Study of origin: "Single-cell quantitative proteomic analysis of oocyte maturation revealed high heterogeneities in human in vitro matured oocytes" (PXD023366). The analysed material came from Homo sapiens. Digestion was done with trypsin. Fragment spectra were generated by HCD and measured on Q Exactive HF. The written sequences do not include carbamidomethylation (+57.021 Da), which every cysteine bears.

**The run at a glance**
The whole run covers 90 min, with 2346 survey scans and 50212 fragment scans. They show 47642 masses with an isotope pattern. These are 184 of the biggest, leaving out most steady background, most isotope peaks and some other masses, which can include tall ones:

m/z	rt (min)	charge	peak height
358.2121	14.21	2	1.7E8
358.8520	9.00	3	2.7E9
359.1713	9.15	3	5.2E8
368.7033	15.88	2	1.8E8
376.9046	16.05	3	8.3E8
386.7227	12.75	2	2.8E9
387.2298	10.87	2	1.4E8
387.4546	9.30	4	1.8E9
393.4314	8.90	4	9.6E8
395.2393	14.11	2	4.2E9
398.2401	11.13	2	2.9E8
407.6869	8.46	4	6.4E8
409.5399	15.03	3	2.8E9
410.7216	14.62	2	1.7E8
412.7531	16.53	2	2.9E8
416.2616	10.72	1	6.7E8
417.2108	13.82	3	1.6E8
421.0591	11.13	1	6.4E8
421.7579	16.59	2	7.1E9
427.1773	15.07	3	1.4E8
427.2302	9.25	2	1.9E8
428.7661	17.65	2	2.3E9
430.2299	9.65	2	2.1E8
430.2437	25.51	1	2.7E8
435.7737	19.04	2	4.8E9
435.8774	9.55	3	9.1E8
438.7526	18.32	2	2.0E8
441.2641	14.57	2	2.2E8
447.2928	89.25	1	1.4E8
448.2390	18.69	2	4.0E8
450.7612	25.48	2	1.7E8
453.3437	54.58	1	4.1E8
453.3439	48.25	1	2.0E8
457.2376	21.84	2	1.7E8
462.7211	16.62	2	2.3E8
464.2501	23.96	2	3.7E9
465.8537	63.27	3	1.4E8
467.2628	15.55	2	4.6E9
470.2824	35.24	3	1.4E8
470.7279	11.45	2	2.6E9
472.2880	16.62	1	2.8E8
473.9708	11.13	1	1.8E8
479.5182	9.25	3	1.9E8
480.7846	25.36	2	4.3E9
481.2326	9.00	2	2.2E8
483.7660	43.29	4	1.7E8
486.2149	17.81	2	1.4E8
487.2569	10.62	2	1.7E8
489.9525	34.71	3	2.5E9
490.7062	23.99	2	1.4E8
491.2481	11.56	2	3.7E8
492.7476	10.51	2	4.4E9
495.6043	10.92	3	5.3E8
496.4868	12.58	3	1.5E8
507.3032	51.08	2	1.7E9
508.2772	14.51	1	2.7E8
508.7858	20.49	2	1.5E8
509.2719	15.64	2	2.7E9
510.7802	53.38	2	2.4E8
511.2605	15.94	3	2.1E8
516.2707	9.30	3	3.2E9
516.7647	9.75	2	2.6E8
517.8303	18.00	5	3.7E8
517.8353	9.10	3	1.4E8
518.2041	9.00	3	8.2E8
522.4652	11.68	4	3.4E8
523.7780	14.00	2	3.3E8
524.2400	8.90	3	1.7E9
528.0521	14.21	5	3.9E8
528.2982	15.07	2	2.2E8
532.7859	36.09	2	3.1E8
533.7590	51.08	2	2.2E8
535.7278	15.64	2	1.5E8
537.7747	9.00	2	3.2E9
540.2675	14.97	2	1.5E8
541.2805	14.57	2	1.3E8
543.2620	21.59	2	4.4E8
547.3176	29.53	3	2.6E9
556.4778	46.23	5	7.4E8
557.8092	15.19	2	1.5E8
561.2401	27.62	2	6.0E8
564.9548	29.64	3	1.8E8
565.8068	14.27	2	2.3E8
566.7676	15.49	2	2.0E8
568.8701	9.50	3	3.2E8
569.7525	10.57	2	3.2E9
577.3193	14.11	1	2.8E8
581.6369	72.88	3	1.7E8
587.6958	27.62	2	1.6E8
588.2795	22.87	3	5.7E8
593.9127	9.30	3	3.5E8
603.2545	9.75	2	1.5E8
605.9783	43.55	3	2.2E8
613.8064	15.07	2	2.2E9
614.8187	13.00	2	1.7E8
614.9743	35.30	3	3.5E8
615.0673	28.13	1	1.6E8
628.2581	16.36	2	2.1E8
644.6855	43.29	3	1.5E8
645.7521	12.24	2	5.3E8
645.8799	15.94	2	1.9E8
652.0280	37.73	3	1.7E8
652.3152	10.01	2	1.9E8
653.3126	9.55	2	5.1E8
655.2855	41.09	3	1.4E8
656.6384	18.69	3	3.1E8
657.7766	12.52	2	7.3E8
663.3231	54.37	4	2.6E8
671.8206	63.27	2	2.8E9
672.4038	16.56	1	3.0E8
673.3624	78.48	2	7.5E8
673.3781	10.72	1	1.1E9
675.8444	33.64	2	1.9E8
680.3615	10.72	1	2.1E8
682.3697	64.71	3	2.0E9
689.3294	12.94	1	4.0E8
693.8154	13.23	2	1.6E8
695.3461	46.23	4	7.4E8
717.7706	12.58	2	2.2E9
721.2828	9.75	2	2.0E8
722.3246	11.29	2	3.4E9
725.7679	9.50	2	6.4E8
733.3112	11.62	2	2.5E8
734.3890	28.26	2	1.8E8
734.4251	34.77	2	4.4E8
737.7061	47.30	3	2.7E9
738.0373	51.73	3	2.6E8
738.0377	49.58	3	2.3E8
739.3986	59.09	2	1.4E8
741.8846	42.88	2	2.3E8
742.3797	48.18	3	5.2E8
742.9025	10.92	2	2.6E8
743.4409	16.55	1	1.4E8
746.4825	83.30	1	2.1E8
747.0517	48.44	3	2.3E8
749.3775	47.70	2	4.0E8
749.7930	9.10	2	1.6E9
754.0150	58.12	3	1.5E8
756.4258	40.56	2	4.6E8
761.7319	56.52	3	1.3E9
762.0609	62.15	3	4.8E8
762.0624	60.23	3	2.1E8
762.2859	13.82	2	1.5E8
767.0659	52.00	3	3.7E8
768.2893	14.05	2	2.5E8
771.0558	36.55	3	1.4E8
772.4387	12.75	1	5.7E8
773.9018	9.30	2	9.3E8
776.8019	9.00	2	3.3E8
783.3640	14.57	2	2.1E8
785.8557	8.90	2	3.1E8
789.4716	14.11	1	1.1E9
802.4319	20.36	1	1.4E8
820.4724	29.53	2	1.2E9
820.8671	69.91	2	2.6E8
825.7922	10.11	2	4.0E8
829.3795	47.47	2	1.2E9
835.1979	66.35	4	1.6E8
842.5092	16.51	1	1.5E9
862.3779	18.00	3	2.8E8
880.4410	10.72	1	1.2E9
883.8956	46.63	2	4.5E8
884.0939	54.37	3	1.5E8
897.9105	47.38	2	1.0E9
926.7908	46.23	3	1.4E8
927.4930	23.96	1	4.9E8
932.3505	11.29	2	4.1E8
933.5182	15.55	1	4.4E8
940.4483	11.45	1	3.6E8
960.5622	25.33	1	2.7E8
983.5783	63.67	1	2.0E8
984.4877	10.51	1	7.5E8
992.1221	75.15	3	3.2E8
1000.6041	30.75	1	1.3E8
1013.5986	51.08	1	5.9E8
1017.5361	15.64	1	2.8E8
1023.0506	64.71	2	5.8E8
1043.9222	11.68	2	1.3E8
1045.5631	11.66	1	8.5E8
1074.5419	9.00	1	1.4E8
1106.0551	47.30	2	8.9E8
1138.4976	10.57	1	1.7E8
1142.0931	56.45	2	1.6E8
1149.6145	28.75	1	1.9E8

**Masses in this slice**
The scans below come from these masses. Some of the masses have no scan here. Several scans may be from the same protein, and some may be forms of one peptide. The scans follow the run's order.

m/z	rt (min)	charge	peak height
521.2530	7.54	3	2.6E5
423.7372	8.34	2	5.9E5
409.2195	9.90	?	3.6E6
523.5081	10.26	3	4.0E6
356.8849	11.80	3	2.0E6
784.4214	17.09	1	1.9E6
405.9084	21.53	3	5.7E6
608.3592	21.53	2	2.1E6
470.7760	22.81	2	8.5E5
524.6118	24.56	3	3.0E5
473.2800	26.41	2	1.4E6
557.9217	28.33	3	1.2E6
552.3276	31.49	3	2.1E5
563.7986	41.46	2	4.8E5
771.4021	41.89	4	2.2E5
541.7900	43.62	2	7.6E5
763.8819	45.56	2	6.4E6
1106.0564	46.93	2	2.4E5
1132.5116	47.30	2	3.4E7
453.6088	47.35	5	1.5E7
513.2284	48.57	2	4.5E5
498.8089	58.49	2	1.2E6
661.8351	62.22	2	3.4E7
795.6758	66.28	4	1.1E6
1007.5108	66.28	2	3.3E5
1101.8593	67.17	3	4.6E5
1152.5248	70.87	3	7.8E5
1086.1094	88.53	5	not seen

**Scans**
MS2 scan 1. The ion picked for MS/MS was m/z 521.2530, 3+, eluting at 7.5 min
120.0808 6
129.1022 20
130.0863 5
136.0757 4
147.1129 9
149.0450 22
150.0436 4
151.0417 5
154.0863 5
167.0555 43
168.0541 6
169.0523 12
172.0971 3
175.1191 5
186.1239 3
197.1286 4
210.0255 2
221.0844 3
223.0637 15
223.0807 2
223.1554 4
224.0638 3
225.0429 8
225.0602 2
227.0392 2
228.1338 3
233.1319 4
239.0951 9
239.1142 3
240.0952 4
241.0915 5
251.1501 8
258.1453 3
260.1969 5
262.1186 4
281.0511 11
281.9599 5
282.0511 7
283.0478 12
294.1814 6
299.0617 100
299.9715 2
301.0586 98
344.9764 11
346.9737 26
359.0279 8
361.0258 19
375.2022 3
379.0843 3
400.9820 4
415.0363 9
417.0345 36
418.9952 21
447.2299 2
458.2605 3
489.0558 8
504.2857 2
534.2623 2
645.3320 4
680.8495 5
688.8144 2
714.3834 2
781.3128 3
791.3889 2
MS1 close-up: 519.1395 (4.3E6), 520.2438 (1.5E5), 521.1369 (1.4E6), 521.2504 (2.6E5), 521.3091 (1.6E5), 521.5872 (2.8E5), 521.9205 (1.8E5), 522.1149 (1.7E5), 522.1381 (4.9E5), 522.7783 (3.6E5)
Hits:
1. GKHDGSHEGTVYFK, probability 0.90
Protein: Tubulin-specific chaperone E (TBCE, Q15813)
Marked peaks:
m/z 120.0808: immonium F
m/z 129.1022: y1-H2O
m/z 130.0863: y1-NH3
m/z 136.0757: immonium Y
m/z 147.1129: y1
m/z 186.1239: b2
m/z 239.1142: b5-H2O^2
m/z 294.1814: y2
m/z 534.2623: y9^2
m/z 688.8144: y12^2
m/z 714.3834: y6

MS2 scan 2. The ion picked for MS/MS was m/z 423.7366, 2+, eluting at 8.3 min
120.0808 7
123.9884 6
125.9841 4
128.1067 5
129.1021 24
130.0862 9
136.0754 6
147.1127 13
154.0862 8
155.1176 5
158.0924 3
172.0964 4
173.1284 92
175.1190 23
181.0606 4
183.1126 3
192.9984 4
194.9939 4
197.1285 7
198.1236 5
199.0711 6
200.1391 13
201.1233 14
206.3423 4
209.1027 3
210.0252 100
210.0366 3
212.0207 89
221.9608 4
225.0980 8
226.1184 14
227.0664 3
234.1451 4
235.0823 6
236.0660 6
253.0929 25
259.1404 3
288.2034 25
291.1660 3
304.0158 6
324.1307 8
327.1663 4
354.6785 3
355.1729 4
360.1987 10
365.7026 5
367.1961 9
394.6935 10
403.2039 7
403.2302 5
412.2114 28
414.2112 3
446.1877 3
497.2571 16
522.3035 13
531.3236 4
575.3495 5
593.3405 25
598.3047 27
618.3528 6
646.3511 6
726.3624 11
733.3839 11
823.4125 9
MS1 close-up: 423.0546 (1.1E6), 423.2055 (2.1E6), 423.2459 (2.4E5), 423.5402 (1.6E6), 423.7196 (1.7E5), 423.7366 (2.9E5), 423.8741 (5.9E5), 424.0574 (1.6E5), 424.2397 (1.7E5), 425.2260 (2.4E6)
Hits:
1. LSDKDLR, probability 0.99
Protein: Eukaryotic translation initiation factor 4E transporter (EIF4ENIF1, Q9NRA8) (or a close relative)
Marked peaks:
m/z 158.0924: y1-NH3
m/z 173.1284: a2
m/z 175.1190: y1
m/z 183.1126: b2-H2O
m/z 201.1233: b2
m/z 288.2034: y2
m/z 367.1961: y6^2
m/z 403.2302: y3
m/z 446.1877: int(SDKD)
m/z 531.3236: y4
m/z 646.3511: y5
m/z 733.3839: y6

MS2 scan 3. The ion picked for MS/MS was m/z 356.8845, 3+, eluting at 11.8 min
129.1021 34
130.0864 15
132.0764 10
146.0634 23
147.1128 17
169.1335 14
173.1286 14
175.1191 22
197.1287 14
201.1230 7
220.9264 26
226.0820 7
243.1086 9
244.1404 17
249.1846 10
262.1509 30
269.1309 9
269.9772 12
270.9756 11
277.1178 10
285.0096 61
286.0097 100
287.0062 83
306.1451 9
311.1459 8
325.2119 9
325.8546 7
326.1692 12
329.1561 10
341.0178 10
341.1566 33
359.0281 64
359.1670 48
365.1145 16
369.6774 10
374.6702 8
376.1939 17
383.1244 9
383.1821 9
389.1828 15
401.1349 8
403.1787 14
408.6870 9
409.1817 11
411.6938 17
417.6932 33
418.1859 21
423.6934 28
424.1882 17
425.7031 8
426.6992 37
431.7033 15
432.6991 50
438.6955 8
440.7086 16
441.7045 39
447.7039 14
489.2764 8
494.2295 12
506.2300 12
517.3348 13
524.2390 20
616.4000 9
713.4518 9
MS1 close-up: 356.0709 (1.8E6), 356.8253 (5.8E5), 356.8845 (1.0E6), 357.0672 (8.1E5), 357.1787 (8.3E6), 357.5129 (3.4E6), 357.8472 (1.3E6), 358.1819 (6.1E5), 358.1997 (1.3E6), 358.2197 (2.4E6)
Hits:
1. NQLPVELKK, probability 0.85
Protein: Palmitoyl-protein thioesterase ABHD10, mitochondrial (ABHD10, Q9NUJ1)
Marked peaks:
m/z 129.1021: y1-H2O
m/z 130.0864: y1-NH3
m/z 147.1128: y1
m/z 226.0820: b2-NH3
m/z 243.1086: b2
m/z 517.3348: y4
m/z 616.4000: y5
m/z 713.4518: y6

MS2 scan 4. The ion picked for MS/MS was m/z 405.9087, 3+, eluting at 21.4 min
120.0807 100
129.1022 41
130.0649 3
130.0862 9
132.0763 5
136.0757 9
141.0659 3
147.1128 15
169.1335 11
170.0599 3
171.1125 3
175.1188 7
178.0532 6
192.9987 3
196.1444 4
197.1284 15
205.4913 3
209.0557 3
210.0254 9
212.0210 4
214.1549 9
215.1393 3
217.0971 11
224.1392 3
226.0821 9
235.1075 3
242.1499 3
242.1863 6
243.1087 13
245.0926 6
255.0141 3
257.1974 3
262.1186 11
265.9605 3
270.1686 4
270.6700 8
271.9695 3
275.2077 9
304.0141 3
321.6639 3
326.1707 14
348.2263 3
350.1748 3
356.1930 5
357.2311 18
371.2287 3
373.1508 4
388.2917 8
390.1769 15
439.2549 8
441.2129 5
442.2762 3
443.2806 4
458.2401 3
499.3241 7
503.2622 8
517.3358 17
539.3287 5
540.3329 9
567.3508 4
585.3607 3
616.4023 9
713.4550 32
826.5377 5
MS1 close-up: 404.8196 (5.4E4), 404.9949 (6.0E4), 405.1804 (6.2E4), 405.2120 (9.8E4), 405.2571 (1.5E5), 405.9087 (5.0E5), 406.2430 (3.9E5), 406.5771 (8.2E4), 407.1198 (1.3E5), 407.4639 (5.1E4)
Relative to scan 3, the neutral mass is about 147.07 Da heavier. The peaks in common include scan 3's y1, y4, y5 and y6. Moved by the same mass: that scan's b2 to 390.1769 (b3 here).
Hits:
1. FNQLPVELKK, probability 0.99
Protein: Palmitoyl-protein thioesterase ABHD10, mitochondrial (ABHD10, Q9NUJ1)
Marked peaks:
m/z 120.0807: immonium F
m/z 129.1022: y1-H2O
m/z 130.0862: y1-NH3
m/z 147.1128: y1
m/z 169.1335: int(PV-CO)
m/z 197.1284: int(PV)
m/z 214.1549: int(QL-CO)
m/z 242.1499: int(QL)
m/z 242.1863: int(LK)
m/z 243.1087: int(NQ)
m/z 245.0926: b2-NH3
m/z 257.1974: y2-H2O
m/z 262.1186: b2
m/z 275.2077: y2
m/z 326.1707: int(PVE)
m/z 348.2263: y6-H2O^2
m/z 356.1930: int(NQL)
m/z 357.2311: y6^2
m/z 371.2287: int(ELK)
m/z 373.1508: b3-NH3
m/z 388.2917: y3
m/z 390.1769: b3
m/z 439.2549: int(LPVE)
m/z 499.3241: y4-H2O
m/z 503.2622: b4
m/z 517.3358: y4
m/z 567.3508: int(PVELK)
m/z 616.4023: y5
m/z 713.4550: y6
m/z 826.5377: y7

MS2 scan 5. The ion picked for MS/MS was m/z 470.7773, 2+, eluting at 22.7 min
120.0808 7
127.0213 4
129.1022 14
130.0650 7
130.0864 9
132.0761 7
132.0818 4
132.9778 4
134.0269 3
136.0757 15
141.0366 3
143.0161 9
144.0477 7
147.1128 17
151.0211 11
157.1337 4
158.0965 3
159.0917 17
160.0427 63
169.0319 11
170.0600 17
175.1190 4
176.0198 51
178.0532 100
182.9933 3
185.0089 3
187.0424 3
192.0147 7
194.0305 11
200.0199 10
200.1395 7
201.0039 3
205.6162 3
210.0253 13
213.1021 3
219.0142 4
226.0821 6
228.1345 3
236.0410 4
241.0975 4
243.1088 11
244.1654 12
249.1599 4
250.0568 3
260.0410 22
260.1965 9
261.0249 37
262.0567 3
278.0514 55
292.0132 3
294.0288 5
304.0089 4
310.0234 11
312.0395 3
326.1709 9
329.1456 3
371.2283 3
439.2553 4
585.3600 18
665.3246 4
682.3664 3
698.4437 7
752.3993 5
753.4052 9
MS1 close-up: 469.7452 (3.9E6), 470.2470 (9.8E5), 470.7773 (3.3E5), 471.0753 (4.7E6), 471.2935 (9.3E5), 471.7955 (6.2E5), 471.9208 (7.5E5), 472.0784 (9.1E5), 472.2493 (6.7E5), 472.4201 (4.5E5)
Against scan 3, the neutral mass is about 128.09 Da lighter. Recurring here: that scan's b2 and y1. Moved by the same mass: scan 3's y6 to 585.3600 (y5 here).
Hits:
1. NQLPVELK, probability 0.55
Protein: Palmitoyl-protein thioesterase ABHD10, mitochondrial (ABHD10, Q9NUJ1), if the peptide is right
Marked peaks:
m/z 129.1022: y1-H2O
m/z 130.0864: y1-NH3
m/z 147.1128: y1
m/z 226.0821: b2-NH3
m/z 243.1088: b2
m/z 260.1965: y2
m/z 371.2283: y3-H2O
m/z 585.3600: y5
m/z 698.4437: y6

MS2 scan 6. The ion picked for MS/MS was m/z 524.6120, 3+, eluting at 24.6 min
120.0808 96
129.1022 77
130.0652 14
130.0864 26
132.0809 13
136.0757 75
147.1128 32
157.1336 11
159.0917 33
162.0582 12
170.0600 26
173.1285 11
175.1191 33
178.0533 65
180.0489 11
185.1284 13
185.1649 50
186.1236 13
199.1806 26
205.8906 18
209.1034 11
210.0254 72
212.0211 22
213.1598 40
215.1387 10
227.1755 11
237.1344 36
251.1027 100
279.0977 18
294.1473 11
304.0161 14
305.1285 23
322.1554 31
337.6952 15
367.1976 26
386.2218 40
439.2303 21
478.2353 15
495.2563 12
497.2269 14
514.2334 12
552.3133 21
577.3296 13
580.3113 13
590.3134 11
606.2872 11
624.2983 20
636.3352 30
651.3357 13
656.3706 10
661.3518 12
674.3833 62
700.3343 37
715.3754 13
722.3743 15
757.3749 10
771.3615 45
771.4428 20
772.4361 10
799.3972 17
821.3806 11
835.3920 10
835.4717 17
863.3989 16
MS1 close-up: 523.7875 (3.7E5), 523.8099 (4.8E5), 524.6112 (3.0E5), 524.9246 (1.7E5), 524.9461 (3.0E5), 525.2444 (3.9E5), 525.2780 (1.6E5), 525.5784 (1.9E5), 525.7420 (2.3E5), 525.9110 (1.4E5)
Hits:
1. ASHTVGFTPPTSLTR, probability 0.90
Protein: Coiled-coil domain-containing protein 6 (CCDC6, Q16204)
Marked peaks:
m/z 120.0808: immonium F
m/z 175.1191: y1
m/z 186.1236: y3-H2O^2
m/z 337.6952: y6^2
m/z 386.2218: y7^2
m/z 577.3296: y5
m/z 656.3706: y6-H2O
m/z 674.3833: y6
m/z 771.4428: y7

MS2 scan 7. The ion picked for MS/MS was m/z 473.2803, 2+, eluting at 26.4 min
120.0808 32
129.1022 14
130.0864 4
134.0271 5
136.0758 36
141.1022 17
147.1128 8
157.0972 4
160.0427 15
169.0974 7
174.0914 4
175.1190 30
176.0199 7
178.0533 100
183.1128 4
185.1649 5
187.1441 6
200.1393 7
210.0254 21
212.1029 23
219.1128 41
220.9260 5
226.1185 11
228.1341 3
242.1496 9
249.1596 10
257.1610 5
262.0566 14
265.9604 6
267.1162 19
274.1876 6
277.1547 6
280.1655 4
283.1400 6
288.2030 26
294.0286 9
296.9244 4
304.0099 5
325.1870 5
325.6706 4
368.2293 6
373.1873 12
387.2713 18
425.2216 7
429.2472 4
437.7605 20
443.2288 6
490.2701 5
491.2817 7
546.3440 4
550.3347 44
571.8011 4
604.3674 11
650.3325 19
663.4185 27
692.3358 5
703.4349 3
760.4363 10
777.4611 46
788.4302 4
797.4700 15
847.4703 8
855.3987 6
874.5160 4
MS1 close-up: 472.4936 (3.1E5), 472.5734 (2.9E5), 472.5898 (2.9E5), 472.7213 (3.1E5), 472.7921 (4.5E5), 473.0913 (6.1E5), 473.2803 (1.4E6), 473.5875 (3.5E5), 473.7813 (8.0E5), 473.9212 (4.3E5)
Hits:
1. APNIYLVR, probability 0.99
Protein: Synaptophysin-like protein 1 (SYPL1, Q16563)
Marked peaks:
m/z 136.0758: immonium Y
m/z 141.1022: a2
m/z 169.0974: b2
m/z 175.1190: y1
m/z 257.1610: y2-NH3
m/z 274.1876: y2
m/z 283.1400: b3
m/z 325.1870: int(PNI)
m/z 387.2713: y3
m/z 429.2472: y7-NH3^2
m/z 437.7605: y7^2
m/z 550.3347: y4
m/z 663.4185: y5
m/z 760.4363: y6-NH3
m/z 777.4611: y6
m/z 874.5160: y7

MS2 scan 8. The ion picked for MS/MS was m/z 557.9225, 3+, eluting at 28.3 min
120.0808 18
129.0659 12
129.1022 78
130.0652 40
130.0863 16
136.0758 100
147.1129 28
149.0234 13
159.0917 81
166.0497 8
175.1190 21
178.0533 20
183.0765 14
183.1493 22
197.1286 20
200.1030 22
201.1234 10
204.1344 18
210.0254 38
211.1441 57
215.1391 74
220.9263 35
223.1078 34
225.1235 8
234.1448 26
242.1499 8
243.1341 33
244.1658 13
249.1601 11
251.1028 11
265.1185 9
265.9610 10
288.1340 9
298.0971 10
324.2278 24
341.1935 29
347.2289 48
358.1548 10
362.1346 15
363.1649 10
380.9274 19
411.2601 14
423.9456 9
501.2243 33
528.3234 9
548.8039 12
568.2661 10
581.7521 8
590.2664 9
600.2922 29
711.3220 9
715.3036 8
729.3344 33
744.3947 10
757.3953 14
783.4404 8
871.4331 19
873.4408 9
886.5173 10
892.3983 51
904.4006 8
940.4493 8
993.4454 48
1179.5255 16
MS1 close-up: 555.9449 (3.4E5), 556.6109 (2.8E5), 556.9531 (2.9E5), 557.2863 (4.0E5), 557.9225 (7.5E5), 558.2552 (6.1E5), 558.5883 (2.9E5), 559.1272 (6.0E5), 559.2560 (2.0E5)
Hits:
1. IESYWTYEVCHGK, probability 0.99
Protein: Endoplasmic reticulum lectin 1 (ERLEC1, Q96DZ1)
Marked peaks:
m/z 129.1022: y1-H2O
m/z 130.0863: y1-NH3
m/z 136.0758: immonium Y
m/z 147.1129: y1
m/z 159.0917: immonium W
m/z 204.1344: y2
m/z 215.1391: a2
m/z 223.1078: int(SY-CO)
m/z 225.1235: b2-H2O
m/z 243.1341: b2
m/z 251.1028: int(SY)
m/z 265.1185: int(TY)
m/z 288.1340: int(WT)
m/z 298.0971: int(CH)
m/z 341.1935: y3
m/z 501.2243: y4
m/z 581.7521: y9-NH3^2
m/z 590.2664: y9^2
m/z 600.2922: y5
m/z 711.3220: y6-H2O
m/z 729.3344: y6
m/z 892.3983: y7
m/z 993.4454: y8
m/z 1179.5255: y9
Looks chimeric with: HWPFM[+15.9949]VVNDAGRPK (3+, m/z 557.28): y2 244.1658, y5 528.3234, b4 568.2661, b5 715.3036, y7 757.3953

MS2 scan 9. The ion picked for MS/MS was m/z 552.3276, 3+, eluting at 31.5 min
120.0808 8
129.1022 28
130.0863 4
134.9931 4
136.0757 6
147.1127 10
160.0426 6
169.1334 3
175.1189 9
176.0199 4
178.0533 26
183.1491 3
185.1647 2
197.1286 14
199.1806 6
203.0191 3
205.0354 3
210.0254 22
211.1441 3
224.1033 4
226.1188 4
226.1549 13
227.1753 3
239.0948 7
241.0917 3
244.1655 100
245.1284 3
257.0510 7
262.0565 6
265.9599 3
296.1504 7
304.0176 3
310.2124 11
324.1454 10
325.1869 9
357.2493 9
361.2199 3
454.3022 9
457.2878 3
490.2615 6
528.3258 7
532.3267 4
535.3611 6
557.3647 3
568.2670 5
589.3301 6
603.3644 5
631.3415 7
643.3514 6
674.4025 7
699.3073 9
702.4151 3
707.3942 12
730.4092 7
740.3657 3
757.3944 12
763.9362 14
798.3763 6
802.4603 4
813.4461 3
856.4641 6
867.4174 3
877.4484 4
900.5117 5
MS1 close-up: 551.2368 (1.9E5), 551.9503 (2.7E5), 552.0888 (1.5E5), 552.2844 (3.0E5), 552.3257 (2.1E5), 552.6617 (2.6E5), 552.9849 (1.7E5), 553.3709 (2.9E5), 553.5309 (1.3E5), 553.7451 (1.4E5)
Hits:
1. KINRPMLQAALMLR, probability 0.90
Protein: Bifunctional epoxide hydrolase 2 (EPHX2, P34913)
Marked peaks:
m/z 175.1189: y1
m/z 532.3267: y4
m/z 603.3644: y5
m/z 674.4025: y6
m/z 707.3942: y12^2
m/z 763.9362: y13^2
m/z 802.4603: y7
Looks chimeric with: HWPFMVVNDAGRPK (3+, m/z 551.95): y1 147.1127, y2 244.1655, b2 324.1454, y4 457.2878, y5 528.3258, b4 568.2670, y6 643.3514, b5 699.3073, y7 757.3944, b6 798.3763, y8 856.4641

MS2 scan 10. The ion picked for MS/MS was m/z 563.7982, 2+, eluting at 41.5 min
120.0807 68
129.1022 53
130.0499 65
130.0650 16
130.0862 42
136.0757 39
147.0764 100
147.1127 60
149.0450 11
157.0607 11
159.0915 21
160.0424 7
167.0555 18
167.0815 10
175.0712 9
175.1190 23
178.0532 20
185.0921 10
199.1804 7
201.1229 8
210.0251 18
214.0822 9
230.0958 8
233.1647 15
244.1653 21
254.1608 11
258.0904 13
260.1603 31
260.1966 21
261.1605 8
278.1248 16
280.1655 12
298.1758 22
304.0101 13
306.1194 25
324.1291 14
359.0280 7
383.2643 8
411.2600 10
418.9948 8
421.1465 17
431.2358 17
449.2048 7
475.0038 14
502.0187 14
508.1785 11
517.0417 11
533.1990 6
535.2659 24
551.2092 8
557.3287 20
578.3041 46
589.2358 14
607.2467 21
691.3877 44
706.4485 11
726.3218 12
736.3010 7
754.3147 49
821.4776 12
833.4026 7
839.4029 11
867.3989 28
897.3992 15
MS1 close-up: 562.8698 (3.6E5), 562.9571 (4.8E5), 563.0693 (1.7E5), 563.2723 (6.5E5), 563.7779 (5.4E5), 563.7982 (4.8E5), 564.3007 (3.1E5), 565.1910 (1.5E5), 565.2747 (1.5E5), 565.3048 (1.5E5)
Hits:
1. KETM[+15.9949]TM[+15.9949]ILK, probability 0.35
Protein: Ribosomal protein S6 kinase alpha-3 (RPS6KA3, P51812), if the peptide is right
Marked peaks:
m/z 129.1022: y1-H2O
m/z 130.0862: y1-NH3
m/z 147.1127: y1
m/z 260.1966: y2
m/z 736.3010: b6-H2O
m/z 754.3147: b6
m/z 839.4029: a7
m/z 867.3989: b7

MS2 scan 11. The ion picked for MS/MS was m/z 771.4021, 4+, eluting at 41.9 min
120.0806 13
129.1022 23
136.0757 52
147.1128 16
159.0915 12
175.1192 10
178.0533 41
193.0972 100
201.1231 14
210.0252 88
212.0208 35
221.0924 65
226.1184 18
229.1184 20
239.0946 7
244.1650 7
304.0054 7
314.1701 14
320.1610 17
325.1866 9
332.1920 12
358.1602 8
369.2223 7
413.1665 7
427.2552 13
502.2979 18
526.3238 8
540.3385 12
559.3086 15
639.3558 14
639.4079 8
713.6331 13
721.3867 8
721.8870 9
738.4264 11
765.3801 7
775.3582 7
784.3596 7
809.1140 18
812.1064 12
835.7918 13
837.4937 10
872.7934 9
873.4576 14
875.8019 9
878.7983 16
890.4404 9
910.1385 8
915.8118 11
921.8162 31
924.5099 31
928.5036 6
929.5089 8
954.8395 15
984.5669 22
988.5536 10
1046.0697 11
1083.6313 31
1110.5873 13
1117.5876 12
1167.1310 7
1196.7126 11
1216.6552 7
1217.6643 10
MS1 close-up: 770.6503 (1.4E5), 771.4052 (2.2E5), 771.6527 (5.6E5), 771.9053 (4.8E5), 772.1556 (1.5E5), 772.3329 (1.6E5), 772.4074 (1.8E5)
Hits:
1. GYVEEATLEDKPSQTTHIVFVVHGIGQK, probability 0.99
Protein: Phospholipase DDHD1 (DDHD1, Q8NEL9)
Marked peaks:
m/z 120.0806: immonium F
m/z 129.1022: y1-H2O
m/z 136.0757: immonium Y
m/z 147.1128: y1
m/z 193.0972: a2
m/z 201.1231: int(VE-CO)
m/z 221.0924: b2
m/z 229.1184: int(VE)
m/z 320.1610: b3
m/z 332.1920: y3
m/z 358.1602: int(VEE)
m/z 502.2979: y5
m/z 639.3558: y6
m/z 738.4264: y7
m/z 812.1064: y22^3
m/z 835.7918: y23^3
m/z 837.4937: y8
m/z 878.7983: y24^3
m/z 921.8162: y25^3
m/z 924.5099: y17^2
m/z 954.8395: y26^3
m/z 984.5669: y9
m/z 988.5536: y18^2
m/z 1046.0697: y19^2
m/z 1083.6313: y10
m/z 1110.5873: y20^2
m/z 1167.1310: y21^2
m/z 1196.7126: y11
m/z 1217.6643: y22^2

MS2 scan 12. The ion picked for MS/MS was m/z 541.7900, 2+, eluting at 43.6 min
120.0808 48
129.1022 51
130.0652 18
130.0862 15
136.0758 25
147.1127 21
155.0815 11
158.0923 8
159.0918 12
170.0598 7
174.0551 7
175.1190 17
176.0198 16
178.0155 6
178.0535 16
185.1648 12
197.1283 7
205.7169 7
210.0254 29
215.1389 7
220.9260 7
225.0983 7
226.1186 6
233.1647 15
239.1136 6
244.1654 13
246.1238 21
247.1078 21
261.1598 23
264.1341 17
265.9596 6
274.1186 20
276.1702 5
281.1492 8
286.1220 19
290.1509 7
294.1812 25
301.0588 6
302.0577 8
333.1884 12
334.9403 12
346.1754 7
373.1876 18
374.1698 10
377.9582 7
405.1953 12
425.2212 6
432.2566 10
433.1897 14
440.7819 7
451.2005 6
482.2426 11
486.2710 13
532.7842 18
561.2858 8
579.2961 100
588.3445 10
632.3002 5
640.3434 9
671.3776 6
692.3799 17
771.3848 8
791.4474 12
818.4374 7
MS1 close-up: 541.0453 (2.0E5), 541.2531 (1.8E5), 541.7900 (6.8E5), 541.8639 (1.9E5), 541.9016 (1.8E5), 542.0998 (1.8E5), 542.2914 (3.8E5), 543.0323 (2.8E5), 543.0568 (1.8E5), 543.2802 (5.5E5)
Hits:
1. QYVIPGMFK, probability 0.99
Protein: Cytoplasmic aconitate hydratase (ACO1, P21399)
Marked peaks:
m/z 120.0808: immonium F
m/z 129.1022: y1-H2O
m/z 130.0862: y1-NH3
m/z 136.0758: immonium Y
m/z 147.1127: y1
m/z 155.0815: int(PG)
m/z 264.1341: a2
m/z 274.1186: b2-H2O
m/z 276.1702: y2-H2O
m/z 286.1220: int(PGM)
m/z 290.1509: y5^2
m/z 294.1812: y2
m/z 373.1876: b3-H2O
m/z 374.1698: b3-NH3
m/z 425.2212: y3
m/z 433.1897: int(PGMF)
m/z 482.2426: y4
m/z 486.2710: b4-H2O
m/z 532.7842: parent-H2O^2
m/z 579.2961: y5
m/z 640.3434: b6-H2O
m/z 692.3799: y6
m/z 771.3848: b7-H2O
m/z 791.4474: y7

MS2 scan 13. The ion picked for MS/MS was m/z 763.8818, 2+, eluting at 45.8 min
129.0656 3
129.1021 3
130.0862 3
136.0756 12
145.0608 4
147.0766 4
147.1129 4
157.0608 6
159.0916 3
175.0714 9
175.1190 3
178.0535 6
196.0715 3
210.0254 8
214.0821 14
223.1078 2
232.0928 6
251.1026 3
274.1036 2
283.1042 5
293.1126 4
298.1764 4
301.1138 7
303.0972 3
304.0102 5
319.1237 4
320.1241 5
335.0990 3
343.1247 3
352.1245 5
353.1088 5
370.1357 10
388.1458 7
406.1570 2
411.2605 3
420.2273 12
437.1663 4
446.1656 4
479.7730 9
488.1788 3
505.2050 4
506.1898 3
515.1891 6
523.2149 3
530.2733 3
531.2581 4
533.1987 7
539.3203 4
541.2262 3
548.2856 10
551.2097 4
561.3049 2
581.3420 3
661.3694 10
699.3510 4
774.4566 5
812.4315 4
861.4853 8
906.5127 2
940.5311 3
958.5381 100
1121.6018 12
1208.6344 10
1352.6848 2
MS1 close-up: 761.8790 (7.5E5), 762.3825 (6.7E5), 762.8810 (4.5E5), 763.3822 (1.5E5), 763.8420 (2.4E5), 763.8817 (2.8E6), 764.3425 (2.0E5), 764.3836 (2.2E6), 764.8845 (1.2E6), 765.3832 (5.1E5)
Hits:
1. SSGSSYPSLLQCLK, probability 0.99
Protein: Trypsin (P00761, Sus scrofa), a common contaminant
Marked peaks:
m/z 129.1021: y1-H2O
m/z 130.0862: y1-NH3
m/z 136.0756: immonium Y
m/z 145.0608: int(SG)
m/z 147.0766: a2
m/z 147.1129: y1
m/z 157.0608: b2-H2O
m/z 175.0714: b2
m/z 214.0821: b3-H2O
m/z 223.1078: int(SY-CO)
m/z 232.0928: b3
m/z 251.1026: int(SY)
m/z 298.1764: int(PSL)
m/z 301.1138: b4-H2O
m/z 319.1237: b4
m/z 388.1458: b5-H2O
m/z 406.1570: b5
m/z 411.2605: int(PSLL)
m/z 420.2273: y3
m/z 479.7730: y8^2
m/z 530.2733: y4-H2O
m/z 531.2581: y4-NH3
m/z 539.3203: int(PSLLQ)
m/z 548.2856: y4
m/z 551.2097: b6-H2O
m/z 561.3049: y9^2
m/z 661.3694: y5
m/z 699.3510: int(PSLLQC)
m/z 774.4566: y6
m/z 861.4853: y7
m/z 940.5311: y8-H2O
m/z 958.5381: y8
m/z 1121.6018: y9
m/z 1208.6344: y10
m/z 1352.6848: y12

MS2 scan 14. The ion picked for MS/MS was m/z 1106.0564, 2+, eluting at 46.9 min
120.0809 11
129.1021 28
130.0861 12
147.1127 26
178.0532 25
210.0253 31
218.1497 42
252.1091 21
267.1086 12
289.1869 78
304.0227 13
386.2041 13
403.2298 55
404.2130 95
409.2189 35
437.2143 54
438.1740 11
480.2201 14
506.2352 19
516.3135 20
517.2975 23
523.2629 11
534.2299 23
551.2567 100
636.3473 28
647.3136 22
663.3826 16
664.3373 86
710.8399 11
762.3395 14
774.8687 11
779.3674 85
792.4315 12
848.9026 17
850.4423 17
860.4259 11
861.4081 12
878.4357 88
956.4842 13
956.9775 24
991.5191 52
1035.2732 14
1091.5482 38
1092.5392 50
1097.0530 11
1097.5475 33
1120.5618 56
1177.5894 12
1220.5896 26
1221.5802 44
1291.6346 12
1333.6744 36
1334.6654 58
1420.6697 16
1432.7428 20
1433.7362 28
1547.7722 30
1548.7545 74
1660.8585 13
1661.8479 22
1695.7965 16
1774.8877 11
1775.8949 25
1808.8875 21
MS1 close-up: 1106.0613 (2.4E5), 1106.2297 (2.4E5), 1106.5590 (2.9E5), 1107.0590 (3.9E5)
Hits:
1. LGEHNIDVLEGNEQFINAAK, probability 0.99
Protein: Trypsin (P00761, Sus scrofa), a common contaminant
Marked peaks:
m/z 120.0809: immonium F
m/z 129.1021: y1-H2O
m/z 130.0861: y1-NH3
m/z 147.1127: y1
m/z 218.1497: y2
m/z 252.1091: int(HN)
m/z 267.1086: int(EH)
m/z 289.1869: y3
m/z 386.2041: y4-NH3
m/z 403.2298: y4
m/z 409.2189: a4
m/z 437.2143: b4
m/z 438.1740: int(GEHN)
m/z 480.2201: int(HNID)
m/z 516.3135: y5
m/z 523.2629: a5
m/z 534.2299: b5-NH3
m/z 551.2567: b5
m/z 636.3473: a6
m/z 647.3136: b6-NH3
m/z 663.3826: y6
m/z 664.3373: b6
m/z 710.8399: b13^2
m/z 762.3395: b7-NH3
m/z 774.8687: b14^2
m/z 779.3674: b7
m/z 850.4423: a8
m/z 860.4259: b8-H2O
m/z 861.4081: b8-NH3
m/z 878.4357: b8
m/z 956.4842: y17^2
m/z 956.9775: y17^2 iso1
m/z 991.5191: b9
m/z 1091.5482: y10
m/z 1097.0530: parent-H2O^2
m/z 1097.5475: parent-NH3^2
m/z 1120.5618: b10
m/z 1177.5894: b11
m/z 1220.5896: y11
m/z 1291.6346: b12
m/z 1333.6744: y12
m/z 1420.6697: b13
m/z 1432.7428: y13
m/z 1433.7362: y13 iso1
m/z 1547.7722: y14
m/z 1660.8585: y15
m/z 1661.8479: y15 iso1
m/z 1695.7965: b15
m/z 1774.8877: y16
m/z 1808.8875: b16

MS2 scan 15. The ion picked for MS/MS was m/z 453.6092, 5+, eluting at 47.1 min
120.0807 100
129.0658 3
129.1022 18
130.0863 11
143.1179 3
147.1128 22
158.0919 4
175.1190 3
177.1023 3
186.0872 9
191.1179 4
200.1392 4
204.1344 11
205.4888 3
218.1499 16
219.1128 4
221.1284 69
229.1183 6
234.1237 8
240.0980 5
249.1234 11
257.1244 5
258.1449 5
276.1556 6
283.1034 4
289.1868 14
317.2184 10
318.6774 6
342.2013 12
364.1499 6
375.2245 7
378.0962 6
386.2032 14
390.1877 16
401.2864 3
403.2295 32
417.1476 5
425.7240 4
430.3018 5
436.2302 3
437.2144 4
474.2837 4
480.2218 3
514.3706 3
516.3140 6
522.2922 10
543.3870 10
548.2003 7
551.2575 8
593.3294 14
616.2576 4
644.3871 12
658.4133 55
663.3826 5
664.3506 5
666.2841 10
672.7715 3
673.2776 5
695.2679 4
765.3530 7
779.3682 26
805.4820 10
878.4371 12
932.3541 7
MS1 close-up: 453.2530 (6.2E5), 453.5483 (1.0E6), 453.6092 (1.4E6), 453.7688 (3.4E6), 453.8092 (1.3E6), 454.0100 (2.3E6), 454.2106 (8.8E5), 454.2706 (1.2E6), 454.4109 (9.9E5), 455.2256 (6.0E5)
Relative to scan 14, the neutral mass is about 52.91 Da heavier. Shared peaks include that scan's b7, b8, y1, y2, y3, y4, y5 and y6.
Hits:
1. LGEHNIDVLEGNEQFINAAK with an iron(III) ion in place of three protons (+52.911 Da); the site is not settled, probability 0.90
Protein: Trypsin (P00761, Sus scrofa), a common contaminant
Marked peaks:
m/z 120.0807: immonium F
m/z 129.1022: y1-H2O
m/z 130.0863: y1-NH3
m/z 143.1179: a2
m/z 147.1128: y1
m/z 158.0919: int(NA-CO)
m/z 186.0872: int(NA)
m/z 200.1392: y2-H2O
m/z 218.1499: y2
m/z 219.1128: b4^2
m/z 229.1183: int(ID)
m/z 257.1244: int(NAA)
m/z 289.1868: y3
m/z 386.2032: y4-NH3
m/z 390.1877: b7^2
m/z 403.2295: y4
m/z 437.2144: b4
m/z 480.2218: int(HNID)
m/z 516.3140: y5
m/z 551.2575: b5
m/z 663.3826: y6
m/z 672.7715: b12^2
m/z 779.3682: b7
m/z 878.4371: b8

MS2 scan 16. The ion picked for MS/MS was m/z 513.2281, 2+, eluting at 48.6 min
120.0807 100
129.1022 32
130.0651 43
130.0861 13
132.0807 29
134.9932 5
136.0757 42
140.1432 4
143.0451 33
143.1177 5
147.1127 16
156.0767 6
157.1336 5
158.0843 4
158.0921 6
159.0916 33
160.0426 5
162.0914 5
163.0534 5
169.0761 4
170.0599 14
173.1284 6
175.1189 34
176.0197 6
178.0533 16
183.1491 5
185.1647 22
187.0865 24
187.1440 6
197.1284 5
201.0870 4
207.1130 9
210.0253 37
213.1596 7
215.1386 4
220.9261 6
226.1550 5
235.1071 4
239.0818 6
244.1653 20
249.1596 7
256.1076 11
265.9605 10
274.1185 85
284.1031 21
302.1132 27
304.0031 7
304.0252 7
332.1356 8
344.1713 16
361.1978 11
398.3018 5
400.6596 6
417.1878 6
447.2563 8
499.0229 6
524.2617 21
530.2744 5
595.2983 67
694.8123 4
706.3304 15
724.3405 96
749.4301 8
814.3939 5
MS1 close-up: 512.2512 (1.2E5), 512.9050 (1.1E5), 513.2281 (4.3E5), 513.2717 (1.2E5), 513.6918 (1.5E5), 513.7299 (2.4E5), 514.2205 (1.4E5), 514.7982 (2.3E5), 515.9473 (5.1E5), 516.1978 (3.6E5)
Hits:
1. DWEAYWR, probability 0.99
Protein: DnaJ homolog subfamily C member 9 (DNAJC9, Q8WXX5)
Marked peaks:
m/z 136.0757: immonium Y
m/z 158.0921: y1-NH3
m/z 159.0916: immonium W
m/z 175.1189: y1
m/z 201.0870: int(EA)
m/z 207.1130: int(AY-CO)
m/z 235.1071: int(AY)
m/z 274.1185: a2
m/z 284.1031: b2-H2O
m/z 302.1132: b2
m/z 344.1713: y2-NH3
m/z 361.1978: y2
m/z 524.2617: y3
m/z 595.2983: y4
m/z 706.3304: y5-H2O
m/z 724.3405: y5

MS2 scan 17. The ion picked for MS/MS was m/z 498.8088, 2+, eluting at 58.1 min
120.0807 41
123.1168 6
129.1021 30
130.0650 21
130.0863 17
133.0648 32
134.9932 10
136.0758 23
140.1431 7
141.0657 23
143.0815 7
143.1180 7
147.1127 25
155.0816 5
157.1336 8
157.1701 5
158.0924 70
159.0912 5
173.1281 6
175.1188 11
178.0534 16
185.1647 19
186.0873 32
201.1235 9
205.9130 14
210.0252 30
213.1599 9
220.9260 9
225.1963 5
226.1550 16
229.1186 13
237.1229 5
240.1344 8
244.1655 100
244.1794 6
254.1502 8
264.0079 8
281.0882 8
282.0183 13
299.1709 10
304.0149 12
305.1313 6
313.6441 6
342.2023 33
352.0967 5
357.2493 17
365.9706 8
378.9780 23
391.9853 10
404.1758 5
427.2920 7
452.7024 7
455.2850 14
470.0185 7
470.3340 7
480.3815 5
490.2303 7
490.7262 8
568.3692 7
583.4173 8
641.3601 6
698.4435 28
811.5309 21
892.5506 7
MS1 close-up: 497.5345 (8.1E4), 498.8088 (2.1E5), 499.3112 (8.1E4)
Hits:
1. NALDLLLPK, probability 0.99
Protein: Adenylosuccinate lyase (ADSL, P30566)
Marked peaks:
m/z 129.1021: y1-H2O
m/z 130.0863: y1-NH3
m/z 147.1127: y1
m/z 158.0924: a2
m/z 186.0873: b2
m/z 226.1550: y2-H2O
m/z 244.1655: y2
m/z 299.1709: b3
m/z 342.2023: int(LDL)
m/z 357.2493: y3
m/z 455.2850: int(LDLL)
m/z 470.3340: y4
m/z 583.4173: y5
m/z 698.4435: y6
m/z 811.5309: y7

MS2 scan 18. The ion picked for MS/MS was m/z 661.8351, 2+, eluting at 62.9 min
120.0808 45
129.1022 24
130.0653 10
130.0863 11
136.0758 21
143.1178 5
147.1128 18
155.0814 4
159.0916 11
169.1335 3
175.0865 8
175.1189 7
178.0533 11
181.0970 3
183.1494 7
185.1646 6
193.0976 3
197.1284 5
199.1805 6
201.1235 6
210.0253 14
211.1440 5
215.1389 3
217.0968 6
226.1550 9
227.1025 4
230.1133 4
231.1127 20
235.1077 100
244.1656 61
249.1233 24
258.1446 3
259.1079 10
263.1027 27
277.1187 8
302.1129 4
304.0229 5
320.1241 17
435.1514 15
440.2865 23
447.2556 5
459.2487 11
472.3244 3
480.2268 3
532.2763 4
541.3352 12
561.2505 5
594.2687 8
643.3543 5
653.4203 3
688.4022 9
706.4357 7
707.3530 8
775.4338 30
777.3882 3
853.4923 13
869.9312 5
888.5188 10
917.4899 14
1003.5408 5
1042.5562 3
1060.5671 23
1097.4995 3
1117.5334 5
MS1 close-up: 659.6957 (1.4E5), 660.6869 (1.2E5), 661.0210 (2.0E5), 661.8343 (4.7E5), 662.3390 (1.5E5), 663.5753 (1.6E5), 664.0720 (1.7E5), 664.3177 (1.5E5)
Hits:
1. DFGDLSFTPVPK, probability 0.99
Protein: Arginase-2, mitochondrial (ARG2, P78540)
Marked peaks:
m/z 120.0808: immonium F
m/z 129.1022: y1-H2O
m/z 130.0863: y1-NH3
m/z 147.1128: y1
m/z 169.1335: int(PV-CO)
m/z 197.1284: int(PV)
m/z 201.1235: int(LS)
m/z 226.1550: y2-H2O
m/z 231.1127: int(FT-H2O)
m/z 235.1077: a2
m/z 244.1656: y2
m/z 249.1233: int(FT)
m/z 263.1027: b2
m/z 302.1129: b3-H2O
m/z 320.1241: b3
m/z 435.1514: b4
m/z 440.2865: y4
m/z 541.3352: y5
m/z 688.4022: y6
m/z 775.4338: y7
m/z 888.5188: y8
m/z 1003.5408: y9
m/z 1042.5562: y10-H2O
m/z 1060.5671: y10

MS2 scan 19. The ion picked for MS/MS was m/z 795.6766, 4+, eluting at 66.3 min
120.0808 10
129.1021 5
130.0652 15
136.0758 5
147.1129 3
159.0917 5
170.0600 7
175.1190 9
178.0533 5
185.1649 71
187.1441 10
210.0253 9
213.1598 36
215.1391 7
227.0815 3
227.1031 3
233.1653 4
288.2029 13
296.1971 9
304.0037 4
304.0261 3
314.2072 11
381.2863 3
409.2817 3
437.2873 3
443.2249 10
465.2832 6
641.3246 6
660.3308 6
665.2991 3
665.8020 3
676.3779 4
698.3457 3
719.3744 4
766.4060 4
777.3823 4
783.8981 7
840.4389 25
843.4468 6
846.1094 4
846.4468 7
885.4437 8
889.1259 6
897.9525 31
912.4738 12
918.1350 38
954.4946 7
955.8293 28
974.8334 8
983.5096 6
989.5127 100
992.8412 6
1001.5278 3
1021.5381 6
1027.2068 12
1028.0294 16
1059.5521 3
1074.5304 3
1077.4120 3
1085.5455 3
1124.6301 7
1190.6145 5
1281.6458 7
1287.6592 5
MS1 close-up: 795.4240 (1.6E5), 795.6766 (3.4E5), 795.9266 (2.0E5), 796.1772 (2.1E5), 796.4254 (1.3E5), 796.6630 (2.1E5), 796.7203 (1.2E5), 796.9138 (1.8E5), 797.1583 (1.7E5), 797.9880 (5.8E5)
Hits: unassigned

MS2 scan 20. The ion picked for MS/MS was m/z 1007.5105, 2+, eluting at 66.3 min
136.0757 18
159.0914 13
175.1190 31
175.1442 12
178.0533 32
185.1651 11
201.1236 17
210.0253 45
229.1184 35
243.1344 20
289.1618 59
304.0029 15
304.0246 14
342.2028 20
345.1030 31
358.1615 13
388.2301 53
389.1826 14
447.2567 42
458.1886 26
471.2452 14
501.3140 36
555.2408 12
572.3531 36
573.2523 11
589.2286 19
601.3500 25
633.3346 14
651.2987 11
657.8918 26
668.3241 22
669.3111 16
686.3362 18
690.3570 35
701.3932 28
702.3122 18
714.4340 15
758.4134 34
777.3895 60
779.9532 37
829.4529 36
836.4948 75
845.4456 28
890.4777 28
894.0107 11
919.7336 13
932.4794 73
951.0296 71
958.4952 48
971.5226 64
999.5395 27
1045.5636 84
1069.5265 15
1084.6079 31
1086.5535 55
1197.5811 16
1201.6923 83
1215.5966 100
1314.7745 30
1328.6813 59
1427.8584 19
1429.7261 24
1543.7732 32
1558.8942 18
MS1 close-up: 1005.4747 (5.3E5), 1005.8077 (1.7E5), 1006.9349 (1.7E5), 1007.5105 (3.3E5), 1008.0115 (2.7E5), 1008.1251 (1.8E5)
Hits:
1. IDLENTLEQEQEALVNR, probability 0.99
Protein: Coiled-coil domain-containing protein 6 (CCDC6, Q16204)
Marked peaks:
m/z 175.1190: y1
m/z 201.1236: a2
m/z 229.1184: b2
m/z 289.1618: y2
m/z 342.2028: b3
m/z 358.1615: int(DLE)
m/z 388.2301: y3
m/z 458.1886: int(EQEA)
m/z 471.2452: b4
m/z 501.3140: y4
m/z 572.3531: y5
m/z 668.3241: b6-H2O
m/z 669.3111: b6-NH3
m/z 686.3362: b6
m/z 701.3932: y6
m/z 829.4529: y7
m/z 958.4952: y8
m/z 1069.5265: y9-NH3
m/z 1086.5535: y9
m/z 1197.5811: y10-H2O
m/z 1215.5966: y10
m/z 1328.6813: y11
m/z 1429.7261: y12
m/z 1543.7732: y13

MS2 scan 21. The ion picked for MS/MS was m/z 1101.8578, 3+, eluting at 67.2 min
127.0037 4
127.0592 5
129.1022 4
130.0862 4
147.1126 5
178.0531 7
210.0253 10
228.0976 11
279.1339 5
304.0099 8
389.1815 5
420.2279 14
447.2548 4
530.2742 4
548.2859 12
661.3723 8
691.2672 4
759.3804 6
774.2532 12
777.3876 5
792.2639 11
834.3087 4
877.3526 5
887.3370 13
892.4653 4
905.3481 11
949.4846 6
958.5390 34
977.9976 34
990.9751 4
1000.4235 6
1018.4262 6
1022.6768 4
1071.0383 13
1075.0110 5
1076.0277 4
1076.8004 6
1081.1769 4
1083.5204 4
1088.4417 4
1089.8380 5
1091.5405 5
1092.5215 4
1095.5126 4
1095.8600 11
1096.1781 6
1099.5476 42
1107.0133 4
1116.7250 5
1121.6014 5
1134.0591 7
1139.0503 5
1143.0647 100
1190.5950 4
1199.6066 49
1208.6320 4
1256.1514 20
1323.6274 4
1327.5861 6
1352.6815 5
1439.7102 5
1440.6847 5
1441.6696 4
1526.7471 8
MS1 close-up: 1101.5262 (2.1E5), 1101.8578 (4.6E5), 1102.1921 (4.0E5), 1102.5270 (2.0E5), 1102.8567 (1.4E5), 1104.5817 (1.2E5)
Against scan 13, this peptide measures about 1776.80 Da heavier. Shared peaks include scan 13's y1, y3, y4, y5, y8, y9, y10 and y12.
Hits:
1. CAAAGTECLISGWGNTKSSGSSYPSLLQCLK, probability 0.90
Protein: Trypsin (P00761, Sus scrofa), a common contaminant
Marked peaks:
m/z 129.1022: y1-H2O
m/z 130.0862: y1-NH3
m/z 147.1126: y1
m/z 420.2279: y3
m/z 530.2742: y4-H2O
m/z 548.2859: y4
m/z 661.3723: y5
m/z 958.5390: y8
m/z 1096.1781: parent-NH3^3
m/z 1121.6014: y9
m/z 1208.6320: y10
m/z 1352.6815: y12
m/z 1439.7102: y13
m/z 1526.7471: y14

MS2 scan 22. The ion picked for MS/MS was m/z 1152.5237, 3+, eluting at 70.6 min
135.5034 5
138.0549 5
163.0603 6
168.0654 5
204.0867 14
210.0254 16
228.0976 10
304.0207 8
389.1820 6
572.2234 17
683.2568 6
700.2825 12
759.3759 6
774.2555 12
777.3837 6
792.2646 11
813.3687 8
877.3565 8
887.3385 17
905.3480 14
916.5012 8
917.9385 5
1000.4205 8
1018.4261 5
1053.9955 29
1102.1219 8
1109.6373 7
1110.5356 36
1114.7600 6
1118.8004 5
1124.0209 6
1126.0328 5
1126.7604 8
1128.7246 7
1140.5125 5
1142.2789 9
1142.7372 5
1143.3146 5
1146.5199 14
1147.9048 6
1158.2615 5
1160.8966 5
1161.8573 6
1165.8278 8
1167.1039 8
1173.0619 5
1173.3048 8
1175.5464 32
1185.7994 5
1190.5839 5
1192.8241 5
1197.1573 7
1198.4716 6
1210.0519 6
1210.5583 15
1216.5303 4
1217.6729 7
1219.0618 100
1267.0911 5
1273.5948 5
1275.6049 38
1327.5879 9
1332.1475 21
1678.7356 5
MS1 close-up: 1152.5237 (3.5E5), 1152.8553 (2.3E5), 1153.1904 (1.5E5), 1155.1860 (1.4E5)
Hits:
1. WDDSGNDIIVLAKQMCM[+15.9949]IMMEMTDFTRGK via the M+3 peak, probability 0.15
2. WDDSGNDIIVLAKQM[+15.9949]CMIMMEMTDFTRGK via the M+3 peak, probability 0.15
3. WDDSGNDIIVLAKQMCMIMM[+15.9949]EMTDFTRGK via the M+3 peak, probability 0.10
4. WDDSGNDIIVLAKQMCMIM[+15.9949]MEMTDFTRGK via the M+3 peak, probability 0.10
Protein: Catenin alpha-1 (CTNNA1, P35221) (or a close relative), if the peptide is right
Marked peaks, assuming the first:
m/z 1053.9955: b18^2
m/z 1210.0519: y20-H2O^2
m/z 1210.5583: b11-H2O
m/z 1219.0618: y20^2
m/z 1267.0911: y21-NH3^2
m/z 1275.6049: y21^2
m/z 1332.1475: y22^2

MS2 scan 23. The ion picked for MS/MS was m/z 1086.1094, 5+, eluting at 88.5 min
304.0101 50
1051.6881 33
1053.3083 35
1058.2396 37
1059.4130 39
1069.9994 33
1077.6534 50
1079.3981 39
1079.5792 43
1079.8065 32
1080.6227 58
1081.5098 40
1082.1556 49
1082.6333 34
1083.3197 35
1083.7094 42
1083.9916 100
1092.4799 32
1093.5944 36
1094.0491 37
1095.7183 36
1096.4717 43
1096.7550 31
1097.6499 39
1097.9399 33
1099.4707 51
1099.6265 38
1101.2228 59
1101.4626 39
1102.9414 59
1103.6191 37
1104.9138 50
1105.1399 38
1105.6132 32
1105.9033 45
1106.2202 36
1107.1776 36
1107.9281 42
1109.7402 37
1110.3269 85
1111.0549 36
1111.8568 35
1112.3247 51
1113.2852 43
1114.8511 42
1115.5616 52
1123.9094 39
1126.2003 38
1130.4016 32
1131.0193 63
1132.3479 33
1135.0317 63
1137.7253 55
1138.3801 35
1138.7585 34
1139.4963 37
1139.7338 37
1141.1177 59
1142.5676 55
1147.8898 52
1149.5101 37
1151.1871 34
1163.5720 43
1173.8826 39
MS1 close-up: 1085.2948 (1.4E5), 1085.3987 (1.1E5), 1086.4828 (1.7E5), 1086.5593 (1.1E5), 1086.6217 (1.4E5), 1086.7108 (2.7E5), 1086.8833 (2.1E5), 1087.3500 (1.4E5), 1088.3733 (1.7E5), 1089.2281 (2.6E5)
Hits: unassigned

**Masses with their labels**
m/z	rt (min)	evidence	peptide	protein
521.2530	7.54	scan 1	GKHDGSHEGTVYFK	TBCE
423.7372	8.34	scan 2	LSDKDLR	EIF4ENIF1 (or a close relative)
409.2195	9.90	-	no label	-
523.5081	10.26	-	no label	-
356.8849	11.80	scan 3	NQLPVELKK	ABHD10
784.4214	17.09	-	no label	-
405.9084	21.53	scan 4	FNQLPVELKK	ABHD10
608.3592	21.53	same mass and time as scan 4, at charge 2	FNQLPVELKK	ABHD10
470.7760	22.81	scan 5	NQLPVELK (uncertain)	ABHD10, if the peptide is right
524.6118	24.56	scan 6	ASHTVGFTPPTSLTR	CCDC6
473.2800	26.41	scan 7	APNIYLVR	SYPL1
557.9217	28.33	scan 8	IESYWTYEVCHGK	ERLEC1
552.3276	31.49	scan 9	KINRPMLQAALMLR	EPHX2
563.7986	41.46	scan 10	KETM[+15.9949]TM[+15.9949]ILK (only a guess)	RPS6KA3, if the peptide is right
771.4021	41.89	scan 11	GYVEEATLEDKPSQTTHIVFVVHGIGQK	DDHD1
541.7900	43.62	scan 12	QYVIPGMFK	ACO1
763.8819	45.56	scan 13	SSGSSYPSLLQCLK	Trypsin (P00761) of Sus scrofa, a contaminant
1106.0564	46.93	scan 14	LGEHNIDVLEGNEQFINAAK	Trypsin (P00761) of Sus scrofa, a contaminant
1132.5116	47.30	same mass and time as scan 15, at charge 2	LGEHNIDVLEGNEQFINAAK, carrying an iron(III) ion in place of three protons (+52.911 Da) at an undetermined site	Trypsin (P00761) of Sus scrofa, a contaminant
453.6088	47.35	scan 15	LGEHNIDVLEGNEQFINAAK with an iron(III) ion in place of three protons (+52.911 Da) (unlocalised)	Trypsin (P00761) of Sus scrofa, a contaminant
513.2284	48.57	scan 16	DWEAYWR	DNAJC9
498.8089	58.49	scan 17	NALDLLLPK	ADSL
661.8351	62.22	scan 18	DFGDLSFTPVPK	ARG2
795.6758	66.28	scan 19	no label	-
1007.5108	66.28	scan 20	IDLENTLEQEQEALVNR	CCDC6
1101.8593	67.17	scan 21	CAAAGTECLISGWGNTKSSGSSYPSLLQCLK	Trypsin (P00761) of Sus scrofa, a contaminant
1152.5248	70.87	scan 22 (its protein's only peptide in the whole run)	WDDSGNDIIVLAKQMCM[+15.9949]IMMEMTDFTRGK via the M+3 peak (only a guess)	CTNNA1 (or a close relative), if the peptide is right (rests on one peptide)
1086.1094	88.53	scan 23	no label	-

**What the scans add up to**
- Scans 3 and 4: 2 peptides of Palmitoyl-protein thioesterase ABHD10, mitochondrial (ABHD10, Q9NUJ1). These scans cover residues 186-195 of its 306 residues. Scan 5 may belong here too.
- Scans 6 and 20: 2 peptides of Coiled-coil domain-containing protein 6 (CCDC6, Q16204). These scans cover residues 200-216 and 373-387 of its 474 residues.
- Scans 13, 14, 15 and 21: 3 peptides of Trypsin (P00761, Sus scrofa), a common contaminant. These scans cover residues 58-77 and 117-147 of its 231 residues.